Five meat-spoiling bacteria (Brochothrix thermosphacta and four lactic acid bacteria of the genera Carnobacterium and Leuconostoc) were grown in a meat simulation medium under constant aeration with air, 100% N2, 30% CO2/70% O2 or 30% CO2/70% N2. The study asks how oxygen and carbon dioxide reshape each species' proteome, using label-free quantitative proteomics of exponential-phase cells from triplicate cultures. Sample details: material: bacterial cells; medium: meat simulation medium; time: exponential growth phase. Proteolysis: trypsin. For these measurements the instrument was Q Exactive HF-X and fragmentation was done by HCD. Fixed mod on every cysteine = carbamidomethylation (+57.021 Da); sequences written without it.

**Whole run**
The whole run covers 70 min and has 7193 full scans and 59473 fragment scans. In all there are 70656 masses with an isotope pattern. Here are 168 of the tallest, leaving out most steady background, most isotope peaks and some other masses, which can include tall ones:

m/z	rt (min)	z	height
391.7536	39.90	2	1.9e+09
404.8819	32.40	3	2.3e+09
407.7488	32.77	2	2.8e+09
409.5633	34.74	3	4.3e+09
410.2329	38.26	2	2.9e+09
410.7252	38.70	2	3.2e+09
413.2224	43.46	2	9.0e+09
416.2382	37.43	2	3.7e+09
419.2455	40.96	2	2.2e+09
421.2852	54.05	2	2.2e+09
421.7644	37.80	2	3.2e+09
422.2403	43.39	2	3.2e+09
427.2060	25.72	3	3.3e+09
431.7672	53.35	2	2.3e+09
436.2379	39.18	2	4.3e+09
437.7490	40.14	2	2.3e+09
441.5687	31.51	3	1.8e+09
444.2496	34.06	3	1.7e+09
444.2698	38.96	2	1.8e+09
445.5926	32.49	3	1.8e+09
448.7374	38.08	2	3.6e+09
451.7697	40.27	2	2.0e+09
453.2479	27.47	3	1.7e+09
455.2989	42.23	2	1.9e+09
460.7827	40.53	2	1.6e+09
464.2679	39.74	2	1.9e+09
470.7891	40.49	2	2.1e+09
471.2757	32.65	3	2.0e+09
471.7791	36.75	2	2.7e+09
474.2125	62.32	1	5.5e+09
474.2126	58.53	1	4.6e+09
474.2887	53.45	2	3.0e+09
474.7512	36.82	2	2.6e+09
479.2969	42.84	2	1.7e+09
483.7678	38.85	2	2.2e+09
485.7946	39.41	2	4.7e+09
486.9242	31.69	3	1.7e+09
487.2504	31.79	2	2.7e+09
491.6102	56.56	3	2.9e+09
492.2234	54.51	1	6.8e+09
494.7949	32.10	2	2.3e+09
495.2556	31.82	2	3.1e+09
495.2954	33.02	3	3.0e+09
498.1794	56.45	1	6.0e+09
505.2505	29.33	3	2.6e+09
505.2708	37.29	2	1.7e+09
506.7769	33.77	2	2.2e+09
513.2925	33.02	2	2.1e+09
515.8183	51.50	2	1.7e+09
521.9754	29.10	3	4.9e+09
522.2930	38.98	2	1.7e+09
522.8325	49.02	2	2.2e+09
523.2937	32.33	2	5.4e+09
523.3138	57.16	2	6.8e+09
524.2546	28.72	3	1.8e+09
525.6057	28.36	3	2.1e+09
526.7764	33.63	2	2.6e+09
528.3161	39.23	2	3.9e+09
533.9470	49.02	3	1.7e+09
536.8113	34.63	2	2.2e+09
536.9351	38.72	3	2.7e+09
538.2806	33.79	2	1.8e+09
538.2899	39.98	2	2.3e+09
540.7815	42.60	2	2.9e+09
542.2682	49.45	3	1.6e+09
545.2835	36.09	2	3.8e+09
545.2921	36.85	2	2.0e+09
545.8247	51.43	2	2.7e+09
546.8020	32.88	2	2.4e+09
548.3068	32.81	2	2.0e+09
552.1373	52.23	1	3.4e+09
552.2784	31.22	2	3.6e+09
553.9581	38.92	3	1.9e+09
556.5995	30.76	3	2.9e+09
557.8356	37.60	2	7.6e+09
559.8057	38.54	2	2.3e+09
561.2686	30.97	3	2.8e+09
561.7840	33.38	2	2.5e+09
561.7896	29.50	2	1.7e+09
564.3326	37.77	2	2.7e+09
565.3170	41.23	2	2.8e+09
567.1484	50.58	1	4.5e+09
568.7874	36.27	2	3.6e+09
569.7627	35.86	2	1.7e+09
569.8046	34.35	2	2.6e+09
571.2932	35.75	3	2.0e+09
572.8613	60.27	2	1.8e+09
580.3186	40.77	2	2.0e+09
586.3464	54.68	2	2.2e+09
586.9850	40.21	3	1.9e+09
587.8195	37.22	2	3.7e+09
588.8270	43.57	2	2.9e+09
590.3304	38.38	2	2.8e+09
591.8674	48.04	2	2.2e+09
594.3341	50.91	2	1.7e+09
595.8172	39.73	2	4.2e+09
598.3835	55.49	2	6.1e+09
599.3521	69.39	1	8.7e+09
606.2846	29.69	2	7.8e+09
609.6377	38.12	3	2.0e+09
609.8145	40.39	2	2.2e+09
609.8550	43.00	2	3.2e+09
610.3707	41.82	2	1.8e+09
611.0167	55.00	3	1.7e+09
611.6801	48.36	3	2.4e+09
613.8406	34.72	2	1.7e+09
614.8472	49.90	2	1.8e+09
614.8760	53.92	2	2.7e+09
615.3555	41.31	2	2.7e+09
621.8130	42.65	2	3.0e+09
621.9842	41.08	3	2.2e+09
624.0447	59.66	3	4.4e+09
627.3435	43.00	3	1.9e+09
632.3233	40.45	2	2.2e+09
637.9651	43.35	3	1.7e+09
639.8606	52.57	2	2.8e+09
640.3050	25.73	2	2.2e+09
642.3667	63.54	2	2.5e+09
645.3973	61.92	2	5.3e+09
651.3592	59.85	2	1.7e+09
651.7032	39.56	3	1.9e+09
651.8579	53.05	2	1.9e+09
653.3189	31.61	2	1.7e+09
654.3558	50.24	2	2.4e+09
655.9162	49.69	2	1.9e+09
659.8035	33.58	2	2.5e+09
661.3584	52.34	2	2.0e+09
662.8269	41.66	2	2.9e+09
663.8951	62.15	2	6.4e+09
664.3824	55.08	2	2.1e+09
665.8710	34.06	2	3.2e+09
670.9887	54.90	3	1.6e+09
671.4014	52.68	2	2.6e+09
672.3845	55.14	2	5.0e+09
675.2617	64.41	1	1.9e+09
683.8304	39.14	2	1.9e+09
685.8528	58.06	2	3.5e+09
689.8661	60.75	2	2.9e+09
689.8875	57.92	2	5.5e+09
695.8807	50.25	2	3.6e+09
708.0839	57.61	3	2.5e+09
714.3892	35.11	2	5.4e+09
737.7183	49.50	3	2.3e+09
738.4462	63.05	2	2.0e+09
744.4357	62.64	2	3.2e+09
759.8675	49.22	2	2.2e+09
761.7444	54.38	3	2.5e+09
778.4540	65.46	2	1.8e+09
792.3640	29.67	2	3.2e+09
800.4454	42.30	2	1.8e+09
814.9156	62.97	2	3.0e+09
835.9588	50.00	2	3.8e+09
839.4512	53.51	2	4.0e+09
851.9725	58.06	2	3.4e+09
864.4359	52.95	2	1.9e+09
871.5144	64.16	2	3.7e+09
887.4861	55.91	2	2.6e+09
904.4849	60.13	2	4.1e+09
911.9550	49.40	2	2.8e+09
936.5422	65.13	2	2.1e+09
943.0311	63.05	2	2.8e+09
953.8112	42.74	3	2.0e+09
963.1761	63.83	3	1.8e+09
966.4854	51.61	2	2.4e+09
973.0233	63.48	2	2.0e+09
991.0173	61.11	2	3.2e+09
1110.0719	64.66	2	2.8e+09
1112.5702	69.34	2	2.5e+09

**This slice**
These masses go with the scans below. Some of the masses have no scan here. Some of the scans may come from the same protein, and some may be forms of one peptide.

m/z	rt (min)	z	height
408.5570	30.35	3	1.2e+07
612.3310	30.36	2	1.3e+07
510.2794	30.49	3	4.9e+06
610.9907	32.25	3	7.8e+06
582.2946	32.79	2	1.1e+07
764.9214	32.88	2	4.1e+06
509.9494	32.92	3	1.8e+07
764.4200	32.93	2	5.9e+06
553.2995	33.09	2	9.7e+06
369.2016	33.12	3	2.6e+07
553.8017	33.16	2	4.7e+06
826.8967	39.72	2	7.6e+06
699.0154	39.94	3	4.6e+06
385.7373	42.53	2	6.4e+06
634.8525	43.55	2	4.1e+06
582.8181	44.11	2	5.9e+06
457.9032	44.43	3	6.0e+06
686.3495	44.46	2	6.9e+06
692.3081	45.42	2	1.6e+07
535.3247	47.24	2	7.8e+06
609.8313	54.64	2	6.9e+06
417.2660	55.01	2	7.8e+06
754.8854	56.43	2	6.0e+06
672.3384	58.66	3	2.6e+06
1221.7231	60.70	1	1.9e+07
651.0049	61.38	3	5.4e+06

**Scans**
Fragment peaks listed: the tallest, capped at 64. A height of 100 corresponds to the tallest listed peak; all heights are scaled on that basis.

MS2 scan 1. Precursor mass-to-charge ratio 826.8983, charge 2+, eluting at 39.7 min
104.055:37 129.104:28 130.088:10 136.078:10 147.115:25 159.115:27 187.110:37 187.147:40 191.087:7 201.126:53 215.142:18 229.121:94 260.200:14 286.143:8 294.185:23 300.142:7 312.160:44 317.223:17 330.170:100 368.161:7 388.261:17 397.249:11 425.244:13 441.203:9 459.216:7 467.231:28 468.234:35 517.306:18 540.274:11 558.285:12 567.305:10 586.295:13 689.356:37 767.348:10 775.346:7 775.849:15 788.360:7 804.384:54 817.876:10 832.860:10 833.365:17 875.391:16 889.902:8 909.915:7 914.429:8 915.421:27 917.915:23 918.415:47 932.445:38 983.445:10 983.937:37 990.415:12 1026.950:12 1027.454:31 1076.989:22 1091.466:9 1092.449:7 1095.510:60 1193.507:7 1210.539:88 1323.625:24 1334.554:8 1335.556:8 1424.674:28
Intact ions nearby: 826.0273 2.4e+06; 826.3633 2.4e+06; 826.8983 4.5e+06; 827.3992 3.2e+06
Assigned peaks: y1-H2O+ = 129.104, y1-NH3+ = 130.088, immonium Y = 136.078, y1+ = 147.115, int TL-CO = 187.147, a2+ = 201.126, int TL = 215.142, b2+ = 229.121, y2+ = 260.200, b3-H2O+ = 312.160, y3+ = 317.223, b3+ = 330.170, y4+ = 388.261, b4-H2O+ = 425.244, int ETLD = 459.216, y5+ = 517.306, b5-H2O+ = 540.274, b5+ = 558.285, y7+ = 689.356, y8+ = 804.384, y9-H2O+ = 914.429, y9-NH3+ = 915.421, y9+ = 932.445, y10+ = 1095.510, y11-NH3+ = 1193.507, y11+ = 1210.539, y12+ = 1323.625, y13+ = 1424.674
Candidates: {"VETLDYQDGDEAGIK": 0.99}

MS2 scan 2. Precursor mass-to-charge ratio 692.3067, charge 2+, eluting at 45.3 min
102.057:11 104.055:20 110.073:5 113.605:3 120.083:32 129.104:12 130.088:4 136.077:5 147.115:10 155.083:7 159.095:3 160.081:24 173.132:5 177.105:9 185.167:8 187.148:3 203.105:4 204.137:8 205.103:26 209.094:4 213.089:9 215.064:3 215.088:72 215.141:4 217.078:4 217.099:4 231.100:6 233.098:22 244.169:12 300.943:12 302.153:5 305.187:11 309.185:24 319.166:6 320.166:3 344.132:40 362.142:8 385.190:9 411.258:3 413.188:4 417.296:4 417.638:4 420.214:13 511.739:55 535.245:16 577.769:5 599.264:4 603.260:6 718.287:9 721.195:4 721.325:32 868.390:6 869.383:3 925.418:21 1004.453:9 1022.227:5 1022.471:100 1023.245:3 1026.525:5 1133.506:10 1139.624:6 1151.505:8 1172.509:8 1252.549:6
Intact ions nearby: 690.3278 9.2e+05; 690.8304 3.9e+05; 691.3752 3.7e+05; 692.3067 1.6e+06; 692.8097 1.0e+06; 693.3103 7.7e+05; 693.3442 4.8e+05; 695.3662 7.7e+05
Assigned peaks: immonium E = 102.057, immonium M = 104.055, immonium F = 120.083, y1-H2O+ = 129.104, y1-NH3+ = 130.088, y1+ = 147.115, int PG = 155.083, immonium W = 159.095, int TE-CO = 203.105, a2+ = 205.103, int TE-H2O = 213.089, b2-H2O+ = 215.088, int TE = 231.100, b2+ = 233.098, int PGF = 302.153, y3+ = 305.187, b3-H2O+ = 344.132, b3+ = 362.142, y4+ = 420.214, y9++ = 511.739, y5+ = 535.245, int PGFWD = 603.260, y6+ = 721.325, y7+ = 868.390, y8+ = 925.418, y9-H2O+ = 1004.453, y9+ = 1022.471, y10-H2O+ = 1133.506, y10+ = 1151.505, y11+ = 1252.549
Candidates: {"MTEPGFWDDGTK": 0.99}

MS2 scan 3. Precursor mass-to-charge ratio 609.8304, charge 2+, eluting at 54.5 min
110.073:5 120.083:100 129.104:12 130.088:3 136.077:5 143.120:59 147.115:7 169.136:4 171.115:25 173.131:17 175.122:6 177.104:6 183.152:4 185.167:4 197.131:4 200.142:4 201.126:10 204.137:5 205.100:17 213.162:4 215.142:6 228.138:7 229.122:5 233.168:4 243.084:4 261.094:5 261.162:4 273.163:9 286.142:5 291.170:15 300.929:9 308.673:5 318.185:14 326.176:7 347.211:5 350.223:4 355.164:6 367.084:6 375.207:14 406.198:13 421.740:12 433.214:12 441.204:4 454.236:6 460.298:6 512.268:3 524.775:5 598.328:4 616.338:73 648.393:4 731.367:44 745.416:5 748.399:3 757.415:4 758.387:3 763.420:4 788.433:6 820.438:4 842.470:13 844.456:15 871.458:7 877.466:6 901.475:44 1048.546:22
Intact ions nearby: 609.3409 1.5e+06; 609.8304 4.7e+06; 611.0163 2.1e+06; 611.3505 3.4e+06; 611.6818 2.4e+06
Assigned peaks: immonium F = 120.083, y1-H2O+ = 129.104, y1-NH3+ = 130.088, a2+ = 143.120, y1+ = 147.115, b2+ = 171.115, int FG-CO = 177.104, int ID-CO = 201.126, y2+ = 204.137, int FG = 205.100, int ID = 229.122, int IF-CO = 233.168, int IF = 261.162, y3-H2O+ = 273.163, int GID = 286.142, y3+ = 291.170, y6++ = 308.673, b3+ = 318.185, int IDP = 326.176, a4+ = 347.211, b4+ = 375.207, y4+ = 406.198, int FGID = 433.214, int DPID = 441.204, y10++ = 524.775, y6-H2O+ = 598.328, y6+ = 616.338, y7+ = 731.367, y8+ = 844.456, y9+ = 901.475, y10+ = 1048.546
Candidates: {"GIFGIDPIDSGK": 0.99}
Likely also present: GGFIHVPYIPEQVIEK (3+), giving b5+ = 512.268, y6+ = 745.416, y7+ = 842.470, b8+ = 871.458

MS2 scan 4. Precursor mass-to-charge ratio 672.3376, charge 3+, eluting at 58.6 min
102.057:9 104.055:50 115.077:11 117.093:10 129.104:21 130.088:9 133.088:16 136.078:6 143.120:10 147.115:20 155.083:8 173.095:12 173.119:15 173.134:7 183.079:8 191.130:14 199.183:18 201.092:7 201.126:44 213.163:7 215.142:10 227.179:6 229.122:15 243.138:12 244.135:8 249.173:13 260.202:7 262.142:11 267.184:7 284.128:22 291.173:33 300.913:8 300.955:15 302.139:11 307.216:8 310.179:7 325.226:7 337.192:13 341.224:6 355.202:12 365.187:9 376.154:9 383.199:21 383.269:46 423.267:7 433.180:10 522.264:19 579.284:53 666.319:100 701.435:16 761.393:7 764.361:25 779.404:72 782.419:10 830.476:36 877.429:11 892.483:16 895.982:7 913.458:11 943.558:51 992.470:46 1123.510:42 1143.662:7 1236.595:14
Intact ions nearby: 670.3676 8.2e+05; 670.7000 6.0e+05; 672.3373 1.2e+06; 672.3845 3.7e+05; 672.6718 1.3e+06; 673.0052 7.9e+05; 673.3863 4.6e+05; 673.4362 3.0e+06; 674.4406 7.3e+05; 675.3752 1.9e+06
Assigned peaks: immonium E = 102.057, immonium M = 104.055, y1-H2O+ = 129.104, y1-NH3+ = 130.088, immonium Y = 136.078, y1+ = 147.115, int GP = 155.083, int LL-CO = 199.183, a2+ = 201.126, int EL-CO = 215.142, int LL = 227.179, b2+ = 229.122, int EL = 243.138, y2-H2O+ = 244.135, y2+ = 262.142, int LSGP = 355.202, int PYD = 376.154, int GPYD = 433.180, y4+ = 522.264, y5+ = 579.284, y6+ = 666.319, y7-H2O+ = 761.393, b6+ = 764.361, y7+ = 779.404, b7+ = 877.429, y8+ = 892.483, b8+ = 992.470, b9+ = 1123.510, b10+ = 1236.595
Candidates: {"DLDKYELDMLLSGPYDK": 0.99}

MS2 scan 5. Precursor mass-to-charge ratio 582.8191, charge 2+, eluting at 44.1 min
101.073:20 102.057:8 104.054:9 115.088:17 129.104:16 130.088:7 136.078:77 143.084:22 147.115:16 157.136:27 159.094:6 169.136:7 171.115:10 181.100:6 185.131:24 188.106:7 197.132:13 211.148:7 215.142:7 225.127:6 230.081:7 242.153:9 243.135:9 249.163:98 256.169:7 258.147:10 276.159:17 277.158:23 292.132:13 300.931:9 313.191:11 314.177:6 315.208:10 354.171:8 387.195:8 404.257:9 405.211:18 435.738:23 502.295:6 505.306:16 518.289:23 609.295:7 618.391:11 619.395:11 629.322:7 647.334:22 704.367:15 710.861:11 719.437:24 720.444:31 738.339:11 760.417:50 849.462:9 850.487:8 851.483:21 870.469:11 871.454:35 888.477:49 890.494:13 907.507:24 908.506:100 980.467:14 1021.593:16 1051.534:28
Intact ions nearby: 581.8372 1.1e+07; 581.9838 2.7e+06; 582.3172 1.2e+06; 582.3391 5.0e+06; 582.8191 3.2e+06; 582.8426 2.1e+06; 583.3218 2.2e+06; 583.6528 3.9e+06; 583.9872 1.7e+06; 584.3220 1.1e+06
Assigned peaks: immonium Q = 101.073, immonium E = 102.057, y1-H2O+ = 129.104, y1-NH3+ = 130.088, immonium Y = 136.078, y1+ = 147.115, int QL = 242.153, int LE = 243.135, a2+ = 249.163, y2-H2O+ = 258.147, y2+ = 276.159, b2+ = 277.158, int YQ = 292.132, b3-H2O+ = 387.195, b3+ = 405.211, y7-H2O++ = 435.738, b4+ = 518.289, b5-H2O+ = 629.322, b5+ = 647.334, b6+ = 760.417, y7-H2O+ = 870.469, b7-H2O+ = 871.454, y7+ = 888.477, y8+ = 1051.534
Candidates: {"LYQLELEEK": 0.99}

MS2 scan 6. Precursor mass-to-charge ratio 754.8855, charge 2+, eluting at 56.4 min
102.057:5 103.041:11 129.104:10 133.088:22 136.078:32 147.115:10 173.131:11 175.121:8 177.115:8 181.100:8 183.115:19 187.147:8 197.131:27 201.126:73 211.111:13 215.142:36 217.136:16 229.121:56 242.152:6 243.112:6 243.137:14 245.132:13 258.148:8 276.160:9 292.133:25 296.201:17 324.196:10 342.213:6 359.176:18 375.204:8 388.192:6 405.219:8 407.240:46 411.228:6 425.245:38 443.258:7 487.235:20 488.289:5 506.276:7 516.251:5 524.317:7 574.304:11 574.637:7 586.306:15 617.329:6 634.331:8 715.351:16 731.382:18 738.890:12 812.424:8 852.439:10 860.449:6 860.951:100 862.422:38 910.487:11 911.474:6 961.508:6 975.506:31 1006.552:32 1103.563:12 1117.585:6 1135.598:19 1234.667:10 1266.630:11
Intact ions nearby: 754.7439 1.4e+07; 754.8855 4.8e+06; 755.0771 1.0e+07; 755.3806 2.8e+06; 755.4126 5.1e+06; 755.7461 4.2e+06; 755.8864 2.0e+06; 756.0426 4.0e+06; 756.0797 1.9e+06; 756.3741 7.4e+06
Assigned peaks: a1+ = 102.057, immonium Y = 136.078, y1+ = 175.121, a2+ = 215.142, b2+ = 243.137, y3+ = 375.204, b3-H2O+ = 388.192, int IYQ = 405.219, y4+ = 488.289, b4-H2O+ = 516.251, y5+ = 617.329, y6+ = 731.382, y7+ = 862.422, y8+ = 975.506, y9+ = 1103.563, y10+ = 1266.630
Candidates: {"EIYQLMNELAER": 0.99}
Likely also present: EVITVPFNQVEPFKQVMEK (3+), giving y1+ = 147.115, b2+ = 229.121, y2+ = 276.160, b4+ = 443.258, y5+ = 634.331, y8+ = 1006.552, y9+ = 1135.598, y10+ = 1234.667

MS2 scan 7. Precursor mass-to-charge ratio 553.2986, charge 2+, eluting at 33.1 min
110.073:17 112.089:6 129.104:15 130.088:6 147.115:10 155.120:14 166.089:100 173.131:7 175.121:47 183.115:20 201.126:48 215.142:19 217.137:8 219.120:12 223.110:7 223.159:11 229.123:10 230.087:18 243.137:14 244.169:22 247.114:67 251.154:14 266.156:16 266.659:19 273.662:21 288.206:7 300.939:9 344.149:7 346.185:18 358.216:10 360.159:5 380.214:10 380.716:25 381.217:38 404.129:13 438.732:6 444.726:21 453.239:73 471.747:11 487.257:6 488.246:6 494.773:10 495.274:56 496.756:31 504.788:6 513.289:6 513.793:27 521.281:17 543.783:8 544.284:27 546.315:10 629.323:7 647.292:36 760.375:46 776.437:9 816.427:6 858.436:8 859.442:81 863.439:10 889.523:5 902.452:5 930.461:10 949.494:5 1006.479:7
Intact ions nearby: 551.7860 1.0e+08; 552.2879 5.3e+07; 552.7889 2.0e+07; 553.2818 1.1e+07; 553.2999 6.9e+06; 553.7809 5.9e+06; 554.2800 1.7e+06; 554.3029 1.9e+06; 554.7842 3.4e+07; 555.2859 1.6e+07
Assigned peaks: immonium R-NH3 = 112.089, a2+ = 173.131, y1+ = 175.121, b2-H2O+ = 183.115, b2+ = 201.126, y5++ = 273.662, int PFD = 360.159, y8-NH3++ = 444.726, y8++ = 453.239, y9-NH3++ = 488.246, y9++ = 496.756, y5+ = 546.315
Candidates: {"ISPFDSAGRR": 0.95}
Likely also present: VM(+15.99)VICENPK (2+), giving y1+ = 147.115, y2+ = 244.169, b2+ = 247.114, b3+ = 346.185, y3+ = 358.216, y4+ = 487.257, y5+ = 647.292, y6+ = 760.375, y7+ = 859.442, y8+ = 1006.479

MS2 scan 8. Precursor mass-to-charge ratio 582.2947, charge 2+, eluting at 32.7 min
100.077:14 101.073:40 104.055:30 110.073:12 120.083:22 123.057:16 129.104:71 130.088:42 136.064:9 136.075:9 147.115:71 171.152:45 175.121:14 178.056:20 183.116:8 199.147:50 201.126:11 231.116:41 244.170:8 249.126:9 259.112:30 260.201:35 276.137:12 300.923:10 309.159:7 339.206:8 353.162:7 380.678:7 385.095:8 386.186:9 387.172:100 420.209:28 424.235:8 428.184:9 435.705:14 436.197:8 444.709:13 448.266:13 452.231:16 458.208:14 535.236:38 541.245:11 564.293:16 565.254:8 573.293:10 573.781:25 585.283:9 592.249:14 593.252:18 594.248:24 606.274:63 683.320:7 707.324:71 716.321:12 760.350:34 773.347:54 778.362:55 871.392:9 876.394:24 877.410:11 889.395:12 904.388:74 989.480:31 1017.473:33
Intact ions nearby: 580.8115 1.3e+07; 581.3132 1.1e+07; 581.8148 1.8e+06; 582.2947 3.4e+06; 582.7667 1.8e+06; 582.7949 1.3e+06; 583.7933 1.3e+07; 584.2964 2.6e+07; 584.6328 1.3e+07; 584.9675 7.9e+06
Assigned peaks: immonium Q = 101.073, immonium M = 104.055, y1-H2O+ = 129.104, y1-NH3+ = 130.088, y1+ = 147.115, y2+ = 260.201, b3+ = 386.186, b7++ = 387.172, y4+ = 448.266, prec-H2O++ = 573.293, prec-NH3++ = 573.781, b5+ = 585.283, b6+ = 716.321, b7+ = 773.347, a8+ = 876.394, b8+ = 904.388, a9+ = 989.480, b9+ = 1017.473
Candidates: {"NRDQAMGMLK": 0.99}

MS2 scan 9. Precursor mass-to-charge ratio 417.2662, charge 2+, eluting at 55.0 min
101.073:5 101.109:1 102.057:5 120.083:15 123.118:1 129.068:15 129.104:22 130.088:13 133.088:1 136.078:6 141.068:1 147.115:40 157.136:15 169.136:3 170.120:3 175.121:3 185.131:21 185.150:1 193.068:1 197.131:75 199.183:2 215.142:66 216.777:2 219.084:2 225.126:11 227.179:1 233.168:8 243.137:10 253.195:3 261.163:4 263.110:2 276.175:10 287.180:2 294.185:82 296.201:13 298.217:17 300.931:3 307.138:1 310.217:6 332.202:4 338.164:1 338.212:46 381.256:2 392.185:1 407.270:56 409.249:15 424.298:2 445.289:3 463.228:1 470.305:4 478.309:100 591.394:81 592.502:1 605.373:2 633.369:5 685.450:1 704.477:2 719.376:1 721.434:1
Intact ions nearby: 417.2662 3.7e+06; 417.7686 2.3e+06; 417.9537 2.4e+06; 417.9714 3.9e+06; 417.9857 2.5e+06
Assigned peaks: immonium K = 101.109, a1+ = 102.057, immonium F = 120.083, y1-H2O+ = 129.104, y1-NH3+ = 130.088, y1+ = 147.115, int LA-CO = 157.136, int LA = 185.131, int IL-CO = 199.183, a2+ = 215.142, b2-H2O+ = 225.126, int IL = 227.179, int LF-CO = 233.168, b2+ = 243.137, int LF = 261.163, y2-H2O+ = 276.175, y2+ = 294.185, y5++ = 296.201, int ILA = 298.217, int ALF = 332.202, b3-H2O+ = 338.212, y3+ = 407.270, b4-H2O+ = 409.249, int LALF = 445.289, y4+ = 478.309, y5+ = 591.394, y6+ = 704.477
Candidates: {"EILALFK": 0.98}

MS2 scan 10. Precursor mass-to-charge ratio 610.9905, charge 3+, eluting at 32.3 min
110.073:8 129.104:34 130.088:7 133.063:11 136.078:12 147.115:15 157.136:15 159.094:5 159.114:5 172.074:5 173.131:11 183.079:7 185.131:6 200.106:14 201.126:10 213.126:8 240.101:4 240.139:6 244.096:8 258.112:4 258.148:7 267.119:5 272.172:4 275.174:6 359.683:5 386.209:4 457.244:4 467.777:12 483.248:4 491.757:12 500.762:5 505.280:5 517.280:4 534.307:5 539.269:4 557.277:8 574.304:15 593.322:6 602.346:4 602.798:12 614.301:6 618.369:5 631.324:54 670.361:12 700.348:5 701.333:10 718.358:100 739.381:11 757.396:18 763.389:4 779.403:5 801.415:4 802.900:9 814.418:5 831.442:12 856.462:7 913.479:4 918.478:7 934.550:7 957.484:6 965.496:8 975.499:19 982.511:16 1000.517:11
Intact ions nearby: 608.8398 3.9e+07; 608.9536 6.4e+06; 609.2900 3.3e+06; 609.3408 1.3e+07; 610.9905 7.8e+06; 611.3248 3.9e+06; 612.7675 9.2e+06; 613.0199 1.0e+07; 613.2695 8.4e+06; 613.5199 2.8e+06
Assigned peaks: y1-H2O+ = 129.104, y1-NH3+ = 130.088, y1+ = 147.115, int GN = 172.074, int IS-CO = 173.131, b2-NH3+ = 183.079, b2+ = 200.106, int IS = 201.126, y2-NH3+ = 258.148, y2+ = 275.174, y7++ = 359.683, y3-NH3+ = 386.209, b9++ = 457.244, b10-H2O++ = 491.757, b10++ = 500.762, y4+ = 517.280, b5-H2O+ = 539.269, b5+ = 557.277, y5+ = 574.304, y6-NH3+ = 614.301, y6+ = 631.324, b6+ = 670.361, y7-H2O+ = 700.348, y7-NH3+ = 701.333, y7+ = 718.358, b7-H2O+ = 739.381, b7+ = 757.396, y8-NH3+ = 814.418, y8+ = 831.442, b8+ = 856.462, b9+ = 913.479, y9+ = 918.478, y10-H2O+ = 957.484, y10+ = 975.499, b10-H2O+ = 982.511, b10+ = 1000.517
Candidates: {"AQNKDISVGSLSGGNQQK": 0.99}

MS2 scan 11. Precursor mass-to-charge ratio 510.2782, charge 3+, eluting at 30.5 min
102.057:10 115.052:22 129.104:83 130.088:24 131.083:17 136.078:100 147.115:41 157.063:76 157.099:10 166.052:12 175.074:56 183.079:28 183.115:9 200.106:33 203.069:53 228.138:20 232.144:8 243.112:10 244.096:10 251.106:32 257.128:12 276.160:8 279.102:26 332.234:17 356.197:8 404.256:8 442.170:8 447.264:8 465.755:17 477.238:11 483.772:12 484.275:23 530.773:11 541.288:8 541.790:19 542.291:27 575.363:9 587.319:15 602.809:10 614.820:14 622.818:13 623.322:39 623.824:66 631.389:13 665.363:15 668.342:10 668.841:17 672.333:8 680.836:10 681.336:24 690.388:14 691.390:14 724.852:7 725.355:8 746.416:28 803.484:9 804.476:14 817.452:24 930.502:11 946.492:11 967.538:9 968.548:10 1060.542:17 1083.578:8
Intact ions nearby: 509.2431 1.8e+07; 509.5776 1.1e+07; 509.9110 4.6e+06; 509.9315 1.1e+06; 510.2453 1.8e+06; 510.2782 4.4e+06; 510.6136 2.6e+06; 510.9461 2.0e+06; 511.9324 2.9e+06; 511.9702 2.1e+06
Assigned peaks: immonium E = 102.057, y1-H2O+ = 129.104, y1-NH3+ = 130.088, y1+ = 147.115, b2-NH3+ = 183.079, b2+ = 200.106, b3+ = 257.128, y2+ = 276.160, b4+ = 356.197, y3+ = 404.256, y9++ = 530.773, y10++ = 587.319, y5+ = 631.389, y12++ = 665.363, y6+ = 746.416, y7+ = 817.452, y8+ = 946.492, y9+ = 1060.542
Candidates: {"AQGVINEAN(+0.98)NLKEK": 0.95}

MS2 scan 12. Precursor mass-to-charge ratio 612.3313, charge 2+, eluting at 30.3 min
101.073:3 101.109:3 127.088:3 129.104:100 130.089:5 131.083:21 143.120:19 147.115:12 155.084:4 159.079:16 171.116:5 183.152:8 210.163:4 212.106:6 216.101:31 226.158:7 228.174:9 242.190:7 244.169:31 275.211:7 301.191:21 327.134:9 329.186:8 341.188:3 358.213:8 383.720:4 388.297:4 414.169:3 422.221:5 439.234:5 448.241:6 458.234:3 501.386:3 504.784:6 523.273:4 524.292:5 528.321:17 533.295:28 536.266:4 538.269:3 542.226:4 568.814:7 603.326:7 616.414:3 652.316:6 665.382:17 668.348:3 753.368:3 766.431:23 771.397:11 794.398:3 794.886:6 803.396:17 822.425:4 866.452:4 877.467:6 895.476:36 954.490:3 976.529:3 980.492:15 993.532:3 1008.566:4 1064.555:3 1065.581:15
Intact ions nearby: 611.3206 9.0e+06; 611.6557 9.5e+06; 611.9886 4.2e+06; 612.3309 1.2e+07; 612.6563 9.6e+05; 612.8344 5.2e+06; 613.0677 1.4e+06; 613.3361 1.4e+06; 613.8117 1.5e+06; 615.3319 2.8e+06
Assigned peaks: immonium K = 101.109, y1-H2O+ = 129.104, y1-NH3+ = 130.089, a2+ = 131.083, int GI-CO = 143.120, y1+ = 147.115, b2+ = 159.079, int GI = 171.116, int NP = 212.106, b3+ = 216.101, y2-H2O+ = 226.158, y2+ = 244.169, a4+ = 301.191, b4+ = 329.186, y3-NH3+ = 341.188, y3+ = 358.213, y7++ = 383.720, int HGLN = 422.221, y8-H2O++ = 439.234, y8++ = 448.241, b5+ = 458.234, y9++ = 504.784, y10-H2O++ = 524.292, y5+ = 528.321, y10++ = 533.295, y11++ = 568.814, prec-H2O++ = 603.326, y6+ = 665.382, b8+ = 753.368, y7+ = 766.431, b9+ = 866.452, y8-H2O+ = 877.467, y8+ = 895.476, b10+ = 980.492, y9+ = 1008.566, y10+ = 1065.581
Candidates: {"SAGIETHGLNPK": 0.99}

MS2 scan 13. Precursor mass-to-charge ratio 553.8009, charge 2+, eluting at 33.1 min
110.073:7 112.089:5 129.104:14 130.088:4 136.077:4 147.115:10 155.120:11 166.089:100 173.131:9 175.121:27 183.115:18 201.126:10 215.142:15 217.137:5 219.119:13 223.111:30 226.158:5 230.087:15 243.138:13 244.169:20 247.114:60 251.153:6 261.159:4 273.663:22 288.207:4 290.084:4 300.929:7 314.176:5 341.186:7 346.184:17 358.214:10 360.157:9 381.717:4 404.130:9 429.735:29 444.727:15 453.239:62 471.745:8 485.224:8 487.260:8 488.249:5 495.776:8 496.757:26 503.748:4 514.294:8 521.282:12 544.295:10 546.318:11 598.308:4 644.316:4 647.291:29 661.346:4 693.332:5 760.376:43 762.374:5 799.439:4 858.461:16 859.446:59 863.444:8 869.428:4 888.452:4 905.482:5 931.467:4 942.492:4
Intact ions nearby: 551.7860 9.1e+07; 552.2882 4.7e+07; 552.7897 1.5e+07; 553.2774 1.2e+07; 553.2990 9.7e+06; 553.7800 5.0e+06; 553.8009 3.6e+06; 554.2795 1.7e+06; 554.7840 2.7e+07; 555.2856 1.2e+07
Assigned peaks: immonium R-NH3 = 112.089, a2+ = 173.131, y1+ = 175.121, b2-H2O+ = 183.115, b2+ = 201.126, y5++ = 273.663, int PFD = 360.157, y8-NH3++ = 444.727, y8++ = 453.239, y9++ = 496.757, prec-H2O++ = 544.295, y5+ = 546.318, y6-NH3+ = 644.316, y6+ = 661.346, y8-NH3+ = 888.452, b9+ = 931.467
Candidates: {"ISPFDSAGRR selected as M+1": 0.99}

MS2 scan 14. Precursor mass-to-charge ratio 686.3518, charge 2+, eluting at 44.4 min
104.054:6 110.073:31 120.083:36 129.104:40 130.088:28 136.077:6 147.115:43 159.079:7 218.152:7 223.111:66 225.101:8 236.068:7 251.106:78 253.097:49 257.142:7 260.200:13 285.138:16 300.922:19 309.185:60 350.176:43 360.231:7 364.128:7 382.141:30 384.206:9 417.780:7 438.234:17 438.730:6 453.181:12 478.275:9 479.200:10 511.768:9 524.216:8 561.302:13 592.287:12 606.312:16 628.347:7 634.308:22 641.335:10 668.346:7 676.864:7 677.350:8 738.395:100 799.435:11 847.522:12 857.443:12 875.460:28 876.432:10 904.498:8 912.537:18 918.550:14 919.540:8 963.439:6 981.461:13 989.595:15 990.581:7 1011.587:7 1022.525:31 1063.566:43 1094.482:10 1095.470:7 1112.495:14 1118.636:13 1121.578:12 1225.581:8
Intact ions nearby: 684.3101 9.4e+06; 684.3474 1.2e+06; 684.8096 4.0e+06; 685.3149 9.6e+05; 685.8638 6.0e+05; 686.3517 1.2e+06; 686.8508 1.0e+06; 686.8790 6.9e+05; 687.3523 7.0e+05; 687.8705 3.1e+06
Assigned peaks: immonium M = 104.054, immonium H = 110.073, immonium F = 120.083, y1-H2O+ = 129.104, y1-NH3+ = 130.088, immonium Y = 136.077, y1+ = 147.115, a2+ = 223.111, b2+ = 251.106, int FH-CO = 257.142, y2+ = 260.200, int FH = 285.138, b3+ = 350.176, int VFH = 384.206, y7++ = 438.234, y4+ = 478.275, int PYSM = 479.200, y8++ = 511.768, y9++ = 561.302, int PYSMI = 592.287, a5+ = 606.312, b5+ = 634.308, y5+ = 641.335, prec-H2O++ = 677.350, y6+ = 738.395, y7-H2O+ = 857.443, y7+ = 875.460, b8-H2O+ = 963.439, b8+ = 981.461, y8+ = 1022.525, b9-H2O+ = 1094.482, b9+ = 1112.495, y9+ = 1121.578, b10+ = 1225.581
Candidates: {"SYVFHPYSMIK": 0.99}
Likely also present: DHEAAFLAGVAAAK (2+), giving y2+ = 218.152, b2+ = 253.097, y4+ = 360.231, b3+ = 382.141, b4+ = 453.181, b5+ = 524.216, y10+ = 918.550, y11+ = 989.595, y12+ = 1118.636

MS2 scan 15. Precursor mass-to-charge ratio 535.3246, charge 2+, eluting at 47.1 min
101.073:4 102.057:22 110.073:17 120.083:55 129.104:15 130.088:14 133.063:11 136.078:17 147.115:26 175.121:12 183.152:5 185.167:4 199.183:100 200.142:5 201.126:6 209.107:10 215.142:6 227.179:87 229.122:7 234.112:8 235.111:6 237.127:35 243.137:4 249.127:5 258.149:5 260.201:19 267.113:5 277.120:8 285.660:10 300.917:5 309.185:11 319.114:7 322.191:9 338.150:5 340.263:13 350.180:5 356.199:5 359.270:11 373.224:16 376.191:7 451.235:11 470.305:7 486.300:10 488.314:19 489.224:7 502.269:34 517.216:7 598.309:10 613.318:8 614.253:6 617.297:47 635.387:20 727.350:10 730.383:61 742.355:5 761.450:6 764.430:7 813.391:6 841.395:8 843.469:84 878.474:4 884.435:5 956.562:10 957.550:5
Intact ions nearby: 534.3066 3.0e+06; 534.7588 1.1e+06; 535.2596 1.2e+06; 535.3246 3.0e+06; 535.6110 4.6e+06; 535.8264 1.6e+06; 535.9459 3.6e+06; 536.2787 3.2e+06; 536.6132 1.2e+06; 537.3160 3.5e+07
Assigned peaks: immonium E = 102.057, y1+ = 175.121, a2+ = 199.183, int LD-CO = 201.126, b2+ = 227.179, int LD = 229.122, b3+ = 340.263, y3-NH3+ = 356.199, y3+ = 373.224, y4+ = 502.269, y5+ = 617.297, y6+ = 730.383, y7+ = 843.469, y8+ = 956.562
Candidates: {"ILILDEPTR": 0.98}

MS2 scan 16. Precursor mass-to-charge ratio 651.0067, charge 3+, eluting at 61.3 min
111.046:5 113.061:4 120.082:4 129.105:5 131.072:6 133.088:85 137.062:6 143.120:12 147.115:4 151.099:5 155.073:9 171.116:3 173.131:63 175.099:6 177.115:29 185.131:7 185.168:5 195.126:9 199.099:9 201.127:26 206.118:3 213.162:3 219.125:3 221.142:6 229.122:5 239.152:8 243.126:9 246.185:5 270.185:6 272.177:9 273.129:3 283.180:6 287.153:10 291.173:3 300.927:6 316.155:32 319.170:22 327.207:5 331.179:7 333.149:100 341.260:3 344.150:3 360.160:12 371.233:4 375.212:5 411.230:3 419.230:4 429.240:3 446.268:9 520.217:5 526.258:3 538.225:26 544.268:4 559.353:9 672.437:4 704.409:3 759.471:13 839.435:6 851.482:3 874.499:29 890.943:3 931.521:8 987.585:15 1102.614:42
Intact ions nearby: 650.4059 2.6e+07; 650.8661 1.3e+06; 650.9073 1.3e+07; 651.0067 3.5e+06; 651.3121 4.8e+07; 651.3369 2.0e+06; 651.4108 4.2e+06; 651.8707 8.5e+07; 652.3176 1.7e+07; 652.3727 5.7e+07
Assigned peaks: immonium F = 120.082, y1-H2O+ = 129.105, a2+ = 143.120, y1+ = 147.115, b2+ = 171.116, y6+ = 704.409, b8-NH3+ = 839.435, y7+ = 851.482, y15++ = 890.943
Candidates: {"GIIDEKAEDEFAELLMK": 0.90}

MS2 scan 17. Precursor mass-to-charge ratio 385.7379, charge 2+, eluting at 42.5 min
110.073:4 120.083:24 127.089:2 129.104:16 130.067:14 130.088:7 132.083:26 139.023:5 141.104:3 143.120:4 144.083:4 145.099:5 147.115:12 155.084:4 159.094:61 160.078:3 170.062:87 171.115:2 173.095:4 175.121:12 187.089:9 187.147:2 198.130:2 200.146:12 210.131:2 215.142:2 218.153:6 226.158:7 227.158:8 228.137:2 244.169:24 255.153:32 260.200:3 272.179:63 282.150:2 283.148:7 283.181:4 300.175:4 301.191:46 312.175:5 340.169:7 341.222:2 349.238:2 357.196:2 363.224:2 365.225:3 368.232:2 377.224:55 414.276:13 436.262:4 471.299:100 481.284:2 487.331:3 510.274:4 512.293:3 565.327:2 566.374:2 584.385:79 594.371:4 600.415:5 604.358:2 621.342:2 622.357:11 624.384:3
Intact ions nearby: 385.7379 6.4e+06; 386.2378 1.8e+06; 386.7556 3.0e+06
Assigned peaks: int GP-CO = 127.089, y1-H2O+ = 129.104, y1-NH3+ = 130.088, int IG-CO = 143.120, y1+ = 147.115, int GP = 155.084, immonium W = 159.094, int IG = 171.115, y2-H2O+ = 226.158, int GIG = 228.137, y2+ = 244.169, a2+ = 272.179, y3-H2O+ = 283.181, b2+ = 300.175, y3+ = 301.191, int IGIG = 341.222, b3+ = 357.196, prec-NH3++ = 377.224, y4+ = 414.276, y5+ = 471.299, y6+ = 584.385
Candidates: {"WIGIGPK": 0.99}

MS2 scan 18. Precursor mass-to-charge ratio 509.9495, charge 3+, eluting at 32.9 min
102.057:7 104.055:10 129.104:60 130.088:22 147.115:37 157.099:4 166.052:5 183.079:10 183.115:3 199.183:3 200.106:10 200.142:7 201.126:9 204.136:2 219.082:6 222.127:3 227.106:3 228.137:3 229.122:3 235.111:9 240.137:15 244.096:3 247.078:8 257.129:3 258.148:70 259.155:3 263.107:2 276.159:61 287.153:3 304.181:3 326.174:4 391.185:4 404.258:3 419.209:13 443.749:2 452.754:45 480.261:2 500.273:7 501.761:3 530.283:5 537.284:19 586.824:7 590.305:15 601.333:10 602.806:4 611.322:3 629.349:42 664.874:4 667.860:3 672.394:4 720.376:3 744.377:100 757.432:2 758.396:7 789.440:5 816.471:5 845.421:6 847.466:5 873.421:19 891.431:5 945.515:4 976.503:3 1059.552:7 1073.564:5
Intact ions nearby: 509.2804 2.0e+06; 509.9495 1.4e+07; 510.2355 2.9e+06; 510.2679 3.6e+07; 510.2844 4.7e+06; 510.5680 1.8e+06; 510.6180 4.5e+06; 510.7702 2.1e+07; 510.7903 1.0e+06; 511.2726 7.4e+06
Against scan 11, the neutral mass is about 0.99 Da lighter. Shared peaks include scan 11's b2+, b3+, y1+, y2+ and y3+. Moved by the same mass, divided by the ion's charge: scan 11's y7+ to 816.471, y8+ to 945.515, y9+ to 1059.552, y9++ to 530.283, y10++ to 586.824.
Assigned peaks: immonium E = 102.057, y1-H2O+ = 129.104, y1-NH3+ = 130.088, y1+ = 147.115, b2-NH3+ = 183.079, b2+ = 200.106, b3+ = 257.129, y2-H2O+ = 258.148, y2+ = 276.159, y3+ = 404.258, y9++ = 530.283, y10++ = 586.824, y12++ = 664.874, y7+ = 816.471, y8+ = 945.515, y9+ = 1059.552
Candidates: {"AQGVINEANNLKEK": 0.99}
Likely also present: DFRPIDEK (2+), giving b2+ = 263.107, b3+ = 419.209, y5+ = 601.333, b5+ = 629.349, b6+ = 744.377, y6+ = 757.432, b7+ = 873.421

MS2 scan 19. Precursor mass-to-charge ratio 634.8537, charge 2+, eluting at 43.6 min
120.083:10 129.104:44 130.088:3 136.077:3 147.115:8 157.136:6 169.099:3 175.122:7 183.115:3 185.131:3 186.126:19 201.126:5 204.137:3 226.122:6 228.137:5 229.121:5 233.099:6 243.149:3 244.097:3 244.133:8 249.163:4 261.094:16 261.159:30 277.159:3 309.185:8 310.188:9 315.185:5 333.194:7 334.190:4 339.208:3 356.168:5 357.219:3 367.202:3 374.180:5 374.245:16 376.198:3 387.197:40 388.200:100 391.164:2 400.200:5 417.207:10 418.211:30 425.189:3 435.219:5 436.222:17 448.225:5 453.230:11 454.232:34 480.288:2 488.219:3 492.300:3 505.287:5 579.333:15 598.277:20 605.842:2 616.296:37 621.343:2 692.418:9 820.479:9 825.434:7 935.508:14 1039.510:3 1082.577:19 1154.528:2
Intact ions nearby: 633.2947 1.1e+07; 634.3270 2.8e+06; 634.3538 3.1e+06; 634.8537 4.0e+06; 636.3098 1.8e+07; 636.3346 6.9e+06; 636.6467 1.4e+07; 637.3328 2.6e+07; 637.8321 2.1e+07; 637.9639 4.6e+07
Assigned peaks: immonium F = 120.083, b2-NH3+ = 169.099, y1+ = 175.122, b2+ = 186.126, b3-H2O+ = 315.185, b3+ = 333.194, b4+ = 448.225, y4+ = 492.300, y5+ = 579.333, y10++ = 605.842, y6+ = 692.418, y7+ = 820.479, y8+ = 935.508, y9+ = 1082.577
Candidates: {"GKFDQISFAVR selected as M+1": 0.99}

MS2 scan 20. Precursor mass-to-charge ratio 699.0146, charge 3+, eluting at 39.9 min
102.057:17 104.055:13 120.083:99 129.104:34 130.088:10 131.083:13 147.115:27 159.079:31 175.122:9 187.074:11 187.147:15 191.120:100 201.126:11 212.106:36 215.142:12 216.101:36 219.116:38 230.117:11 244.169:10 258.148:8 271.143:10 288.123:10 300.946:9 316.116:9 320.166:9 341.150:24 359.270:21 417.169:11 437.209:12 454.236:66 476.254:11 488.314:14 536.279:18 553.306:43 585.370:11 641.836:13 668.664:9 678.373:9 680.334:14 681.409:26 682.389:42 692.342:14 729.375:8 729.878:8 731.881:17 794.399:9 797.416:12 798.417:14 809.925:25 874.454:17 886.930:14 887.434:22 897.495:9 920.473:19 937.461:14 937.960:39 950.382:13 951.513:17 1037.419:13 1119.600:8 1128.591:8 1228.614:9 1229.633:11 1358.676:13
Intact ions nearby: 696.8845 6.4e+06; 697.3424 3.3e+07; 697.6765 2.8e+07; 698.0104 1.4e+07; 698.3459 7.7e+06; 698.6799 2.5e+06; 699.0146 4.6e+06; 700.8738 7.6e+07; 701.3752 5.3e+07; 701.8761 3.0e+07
Assigned peaks: nothing assigned
Candidates: no peptide assigned

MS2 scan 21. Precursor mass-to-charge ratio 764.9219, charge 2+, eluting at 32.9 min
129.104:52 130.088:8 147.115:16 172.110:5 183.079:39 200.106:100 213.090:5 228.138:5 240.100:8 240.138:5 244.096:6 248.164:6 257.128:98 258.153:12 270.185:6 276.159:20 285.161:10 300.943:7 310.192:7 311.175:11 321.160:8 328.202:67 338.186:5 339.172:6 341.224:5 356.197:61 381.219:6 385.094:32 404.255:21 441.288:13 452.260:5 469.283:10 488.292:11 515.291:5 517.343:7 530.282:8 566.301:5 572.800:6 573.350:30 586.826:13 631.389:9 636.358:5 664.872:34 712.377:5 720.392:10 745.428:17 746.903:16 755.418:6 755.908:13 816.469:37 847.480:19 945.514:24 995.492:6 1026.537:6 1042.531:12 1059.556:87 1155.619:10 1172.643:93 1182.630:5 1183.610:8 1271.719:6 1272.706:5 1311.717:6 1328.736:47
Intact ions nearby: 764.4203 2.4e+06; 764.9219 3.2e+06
Assigned peaks: y1-H2O+ = 129.104, y1-NH3+ = 130.088, y1+ = 147.115, a2+ = 172.110, b2-NH3+ = 183.079, b2+ = 200.106, int IN = 228.138, b3-NH3+ = 240.100, int NE = 244.096, b3+ = 257.128, int GVI = 270.185, y2+ = 276.159, int QGV = 285.161, a4+ = 328.202, b4-H2O+ = 338.186, b4-NH3+ = 339.172, b4+ = 356.197, y3+ = 404.255, a5+ = 441.288, b5-NH3+ = 452.260, b5+ = 469.283, y4+ = 517.343, y9++ = 530.282, b6-NH3+ = 566.301, y10++ = 586.826, y5+ = 631.389, y11++ = 636.358, y12++ = 664.872, b7+ = 712.377, y13-NH3++ = 720.392, y6+ = 745.428, prec-H2O++ = 755.418, prec-NH3++ = 755.908, y7+ = 816.469, y8+ = 945.514, y9-NH3+ = 1042.531, y9+ = 1059.556, y10-NH3+ = 1155.619, y10+ = 1172.643, y11+ = 1271.719, y12-NH3+ = 1311.717, y12+ = 1328.736
Candidates: {"AQGVINEANNLKEK selected as M+1": 0.99}

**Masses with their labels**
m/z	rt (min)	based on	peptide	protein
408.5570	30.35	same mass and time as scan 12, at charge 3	SAGIETHGLNPK	arsC
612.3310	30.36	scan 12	SAGIETHGLNPK	arsC
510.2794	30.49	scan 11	AQGVINEAN(+0.98)NLKEK	prfB
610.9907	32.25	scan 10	AQNKDISVGSLSGGNQQK	Sugar ABC transporter ATP-binding protein (A0AAW8RC61)
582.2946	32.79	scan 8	NRDQAMGMLK	prfB
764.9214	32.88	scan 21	AQGVINEANNLKEK selected as M+1	prfB
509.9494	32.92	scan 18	AQGVINEANNLKEK	prfB
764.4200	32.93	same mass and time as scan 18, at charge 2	AQGVINEANNLKEK	prfB
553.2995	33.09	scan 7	ISPFDSAGRR	prfB
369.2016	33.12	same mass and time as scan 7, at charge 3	ISPFDSAGRR	prfB
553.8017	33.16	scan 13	ISPFDSAGRR selected as M+1	prfB
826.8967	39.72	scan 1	VETLDYQDGDEAGIK	prfB
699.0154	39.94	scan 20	unlabelled	-
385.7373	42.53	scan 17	WIGIGPK	Sugar ABC transporter ATP-binding protein (A0AAW8RC61)
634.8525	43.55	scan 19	GKFDQISFAVR selected as M+1	a variant or close relative of Sugar ABC transporter ATP-binding protein (A0AAW8RC61)
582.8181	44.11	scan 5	LYQLELEEK	prfB
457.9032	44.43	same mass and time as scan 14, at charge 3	SYVFHPYSMIK	prfB
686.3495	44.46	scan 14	SYVFHPYSMIK	prfB
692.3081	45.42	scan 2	MTEPGFWDDGTK	prfB
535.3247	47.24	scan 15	ILILDEPTR	Sugar ABC transporter ATP-binding protein (A0AAW8RC61)
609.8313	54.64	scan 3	GIFGIDPIDSGK	a variant or close relative of Sugar ABC transporter ATP-binding protein (A0AAW8RC61)
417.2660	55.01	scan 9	EILALFK	Sugar ABC transporter ATP-binding protein (A0AAW8RC61)
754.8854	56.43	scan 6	EIYQLMNELAER	Sugar ABC transporter ATP-binding protein (A0AAW8RC61)
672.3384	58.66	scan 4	DLDKYELDMLLSGPYDK	prfB
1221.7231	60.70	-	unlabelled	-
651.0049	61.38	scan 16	GIIDEKAEDEFAELLMK	Sugar ABC transporter ATP-binding protein (A0AAW8RC61)

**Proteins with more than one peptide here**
- Scans 1, 2, 4, 5, 7, 8, 11, 13, 14, 18 and 21: 8 peptides of Peptide chain release factor 2 (prfB, A0A7Z8G717). These scans cover residues 21-46, 89-105, 143-157, 184-193, 263-272, 275-283 and 305-315 of its 350 residues.
- Scans 3, 6, 9, 10, 15, 16, 17 and 19: 8 peptides of Sugar ABC transporter ATP-binding protein (MX635_05415, A0AAW8RC61) or of its close relatives.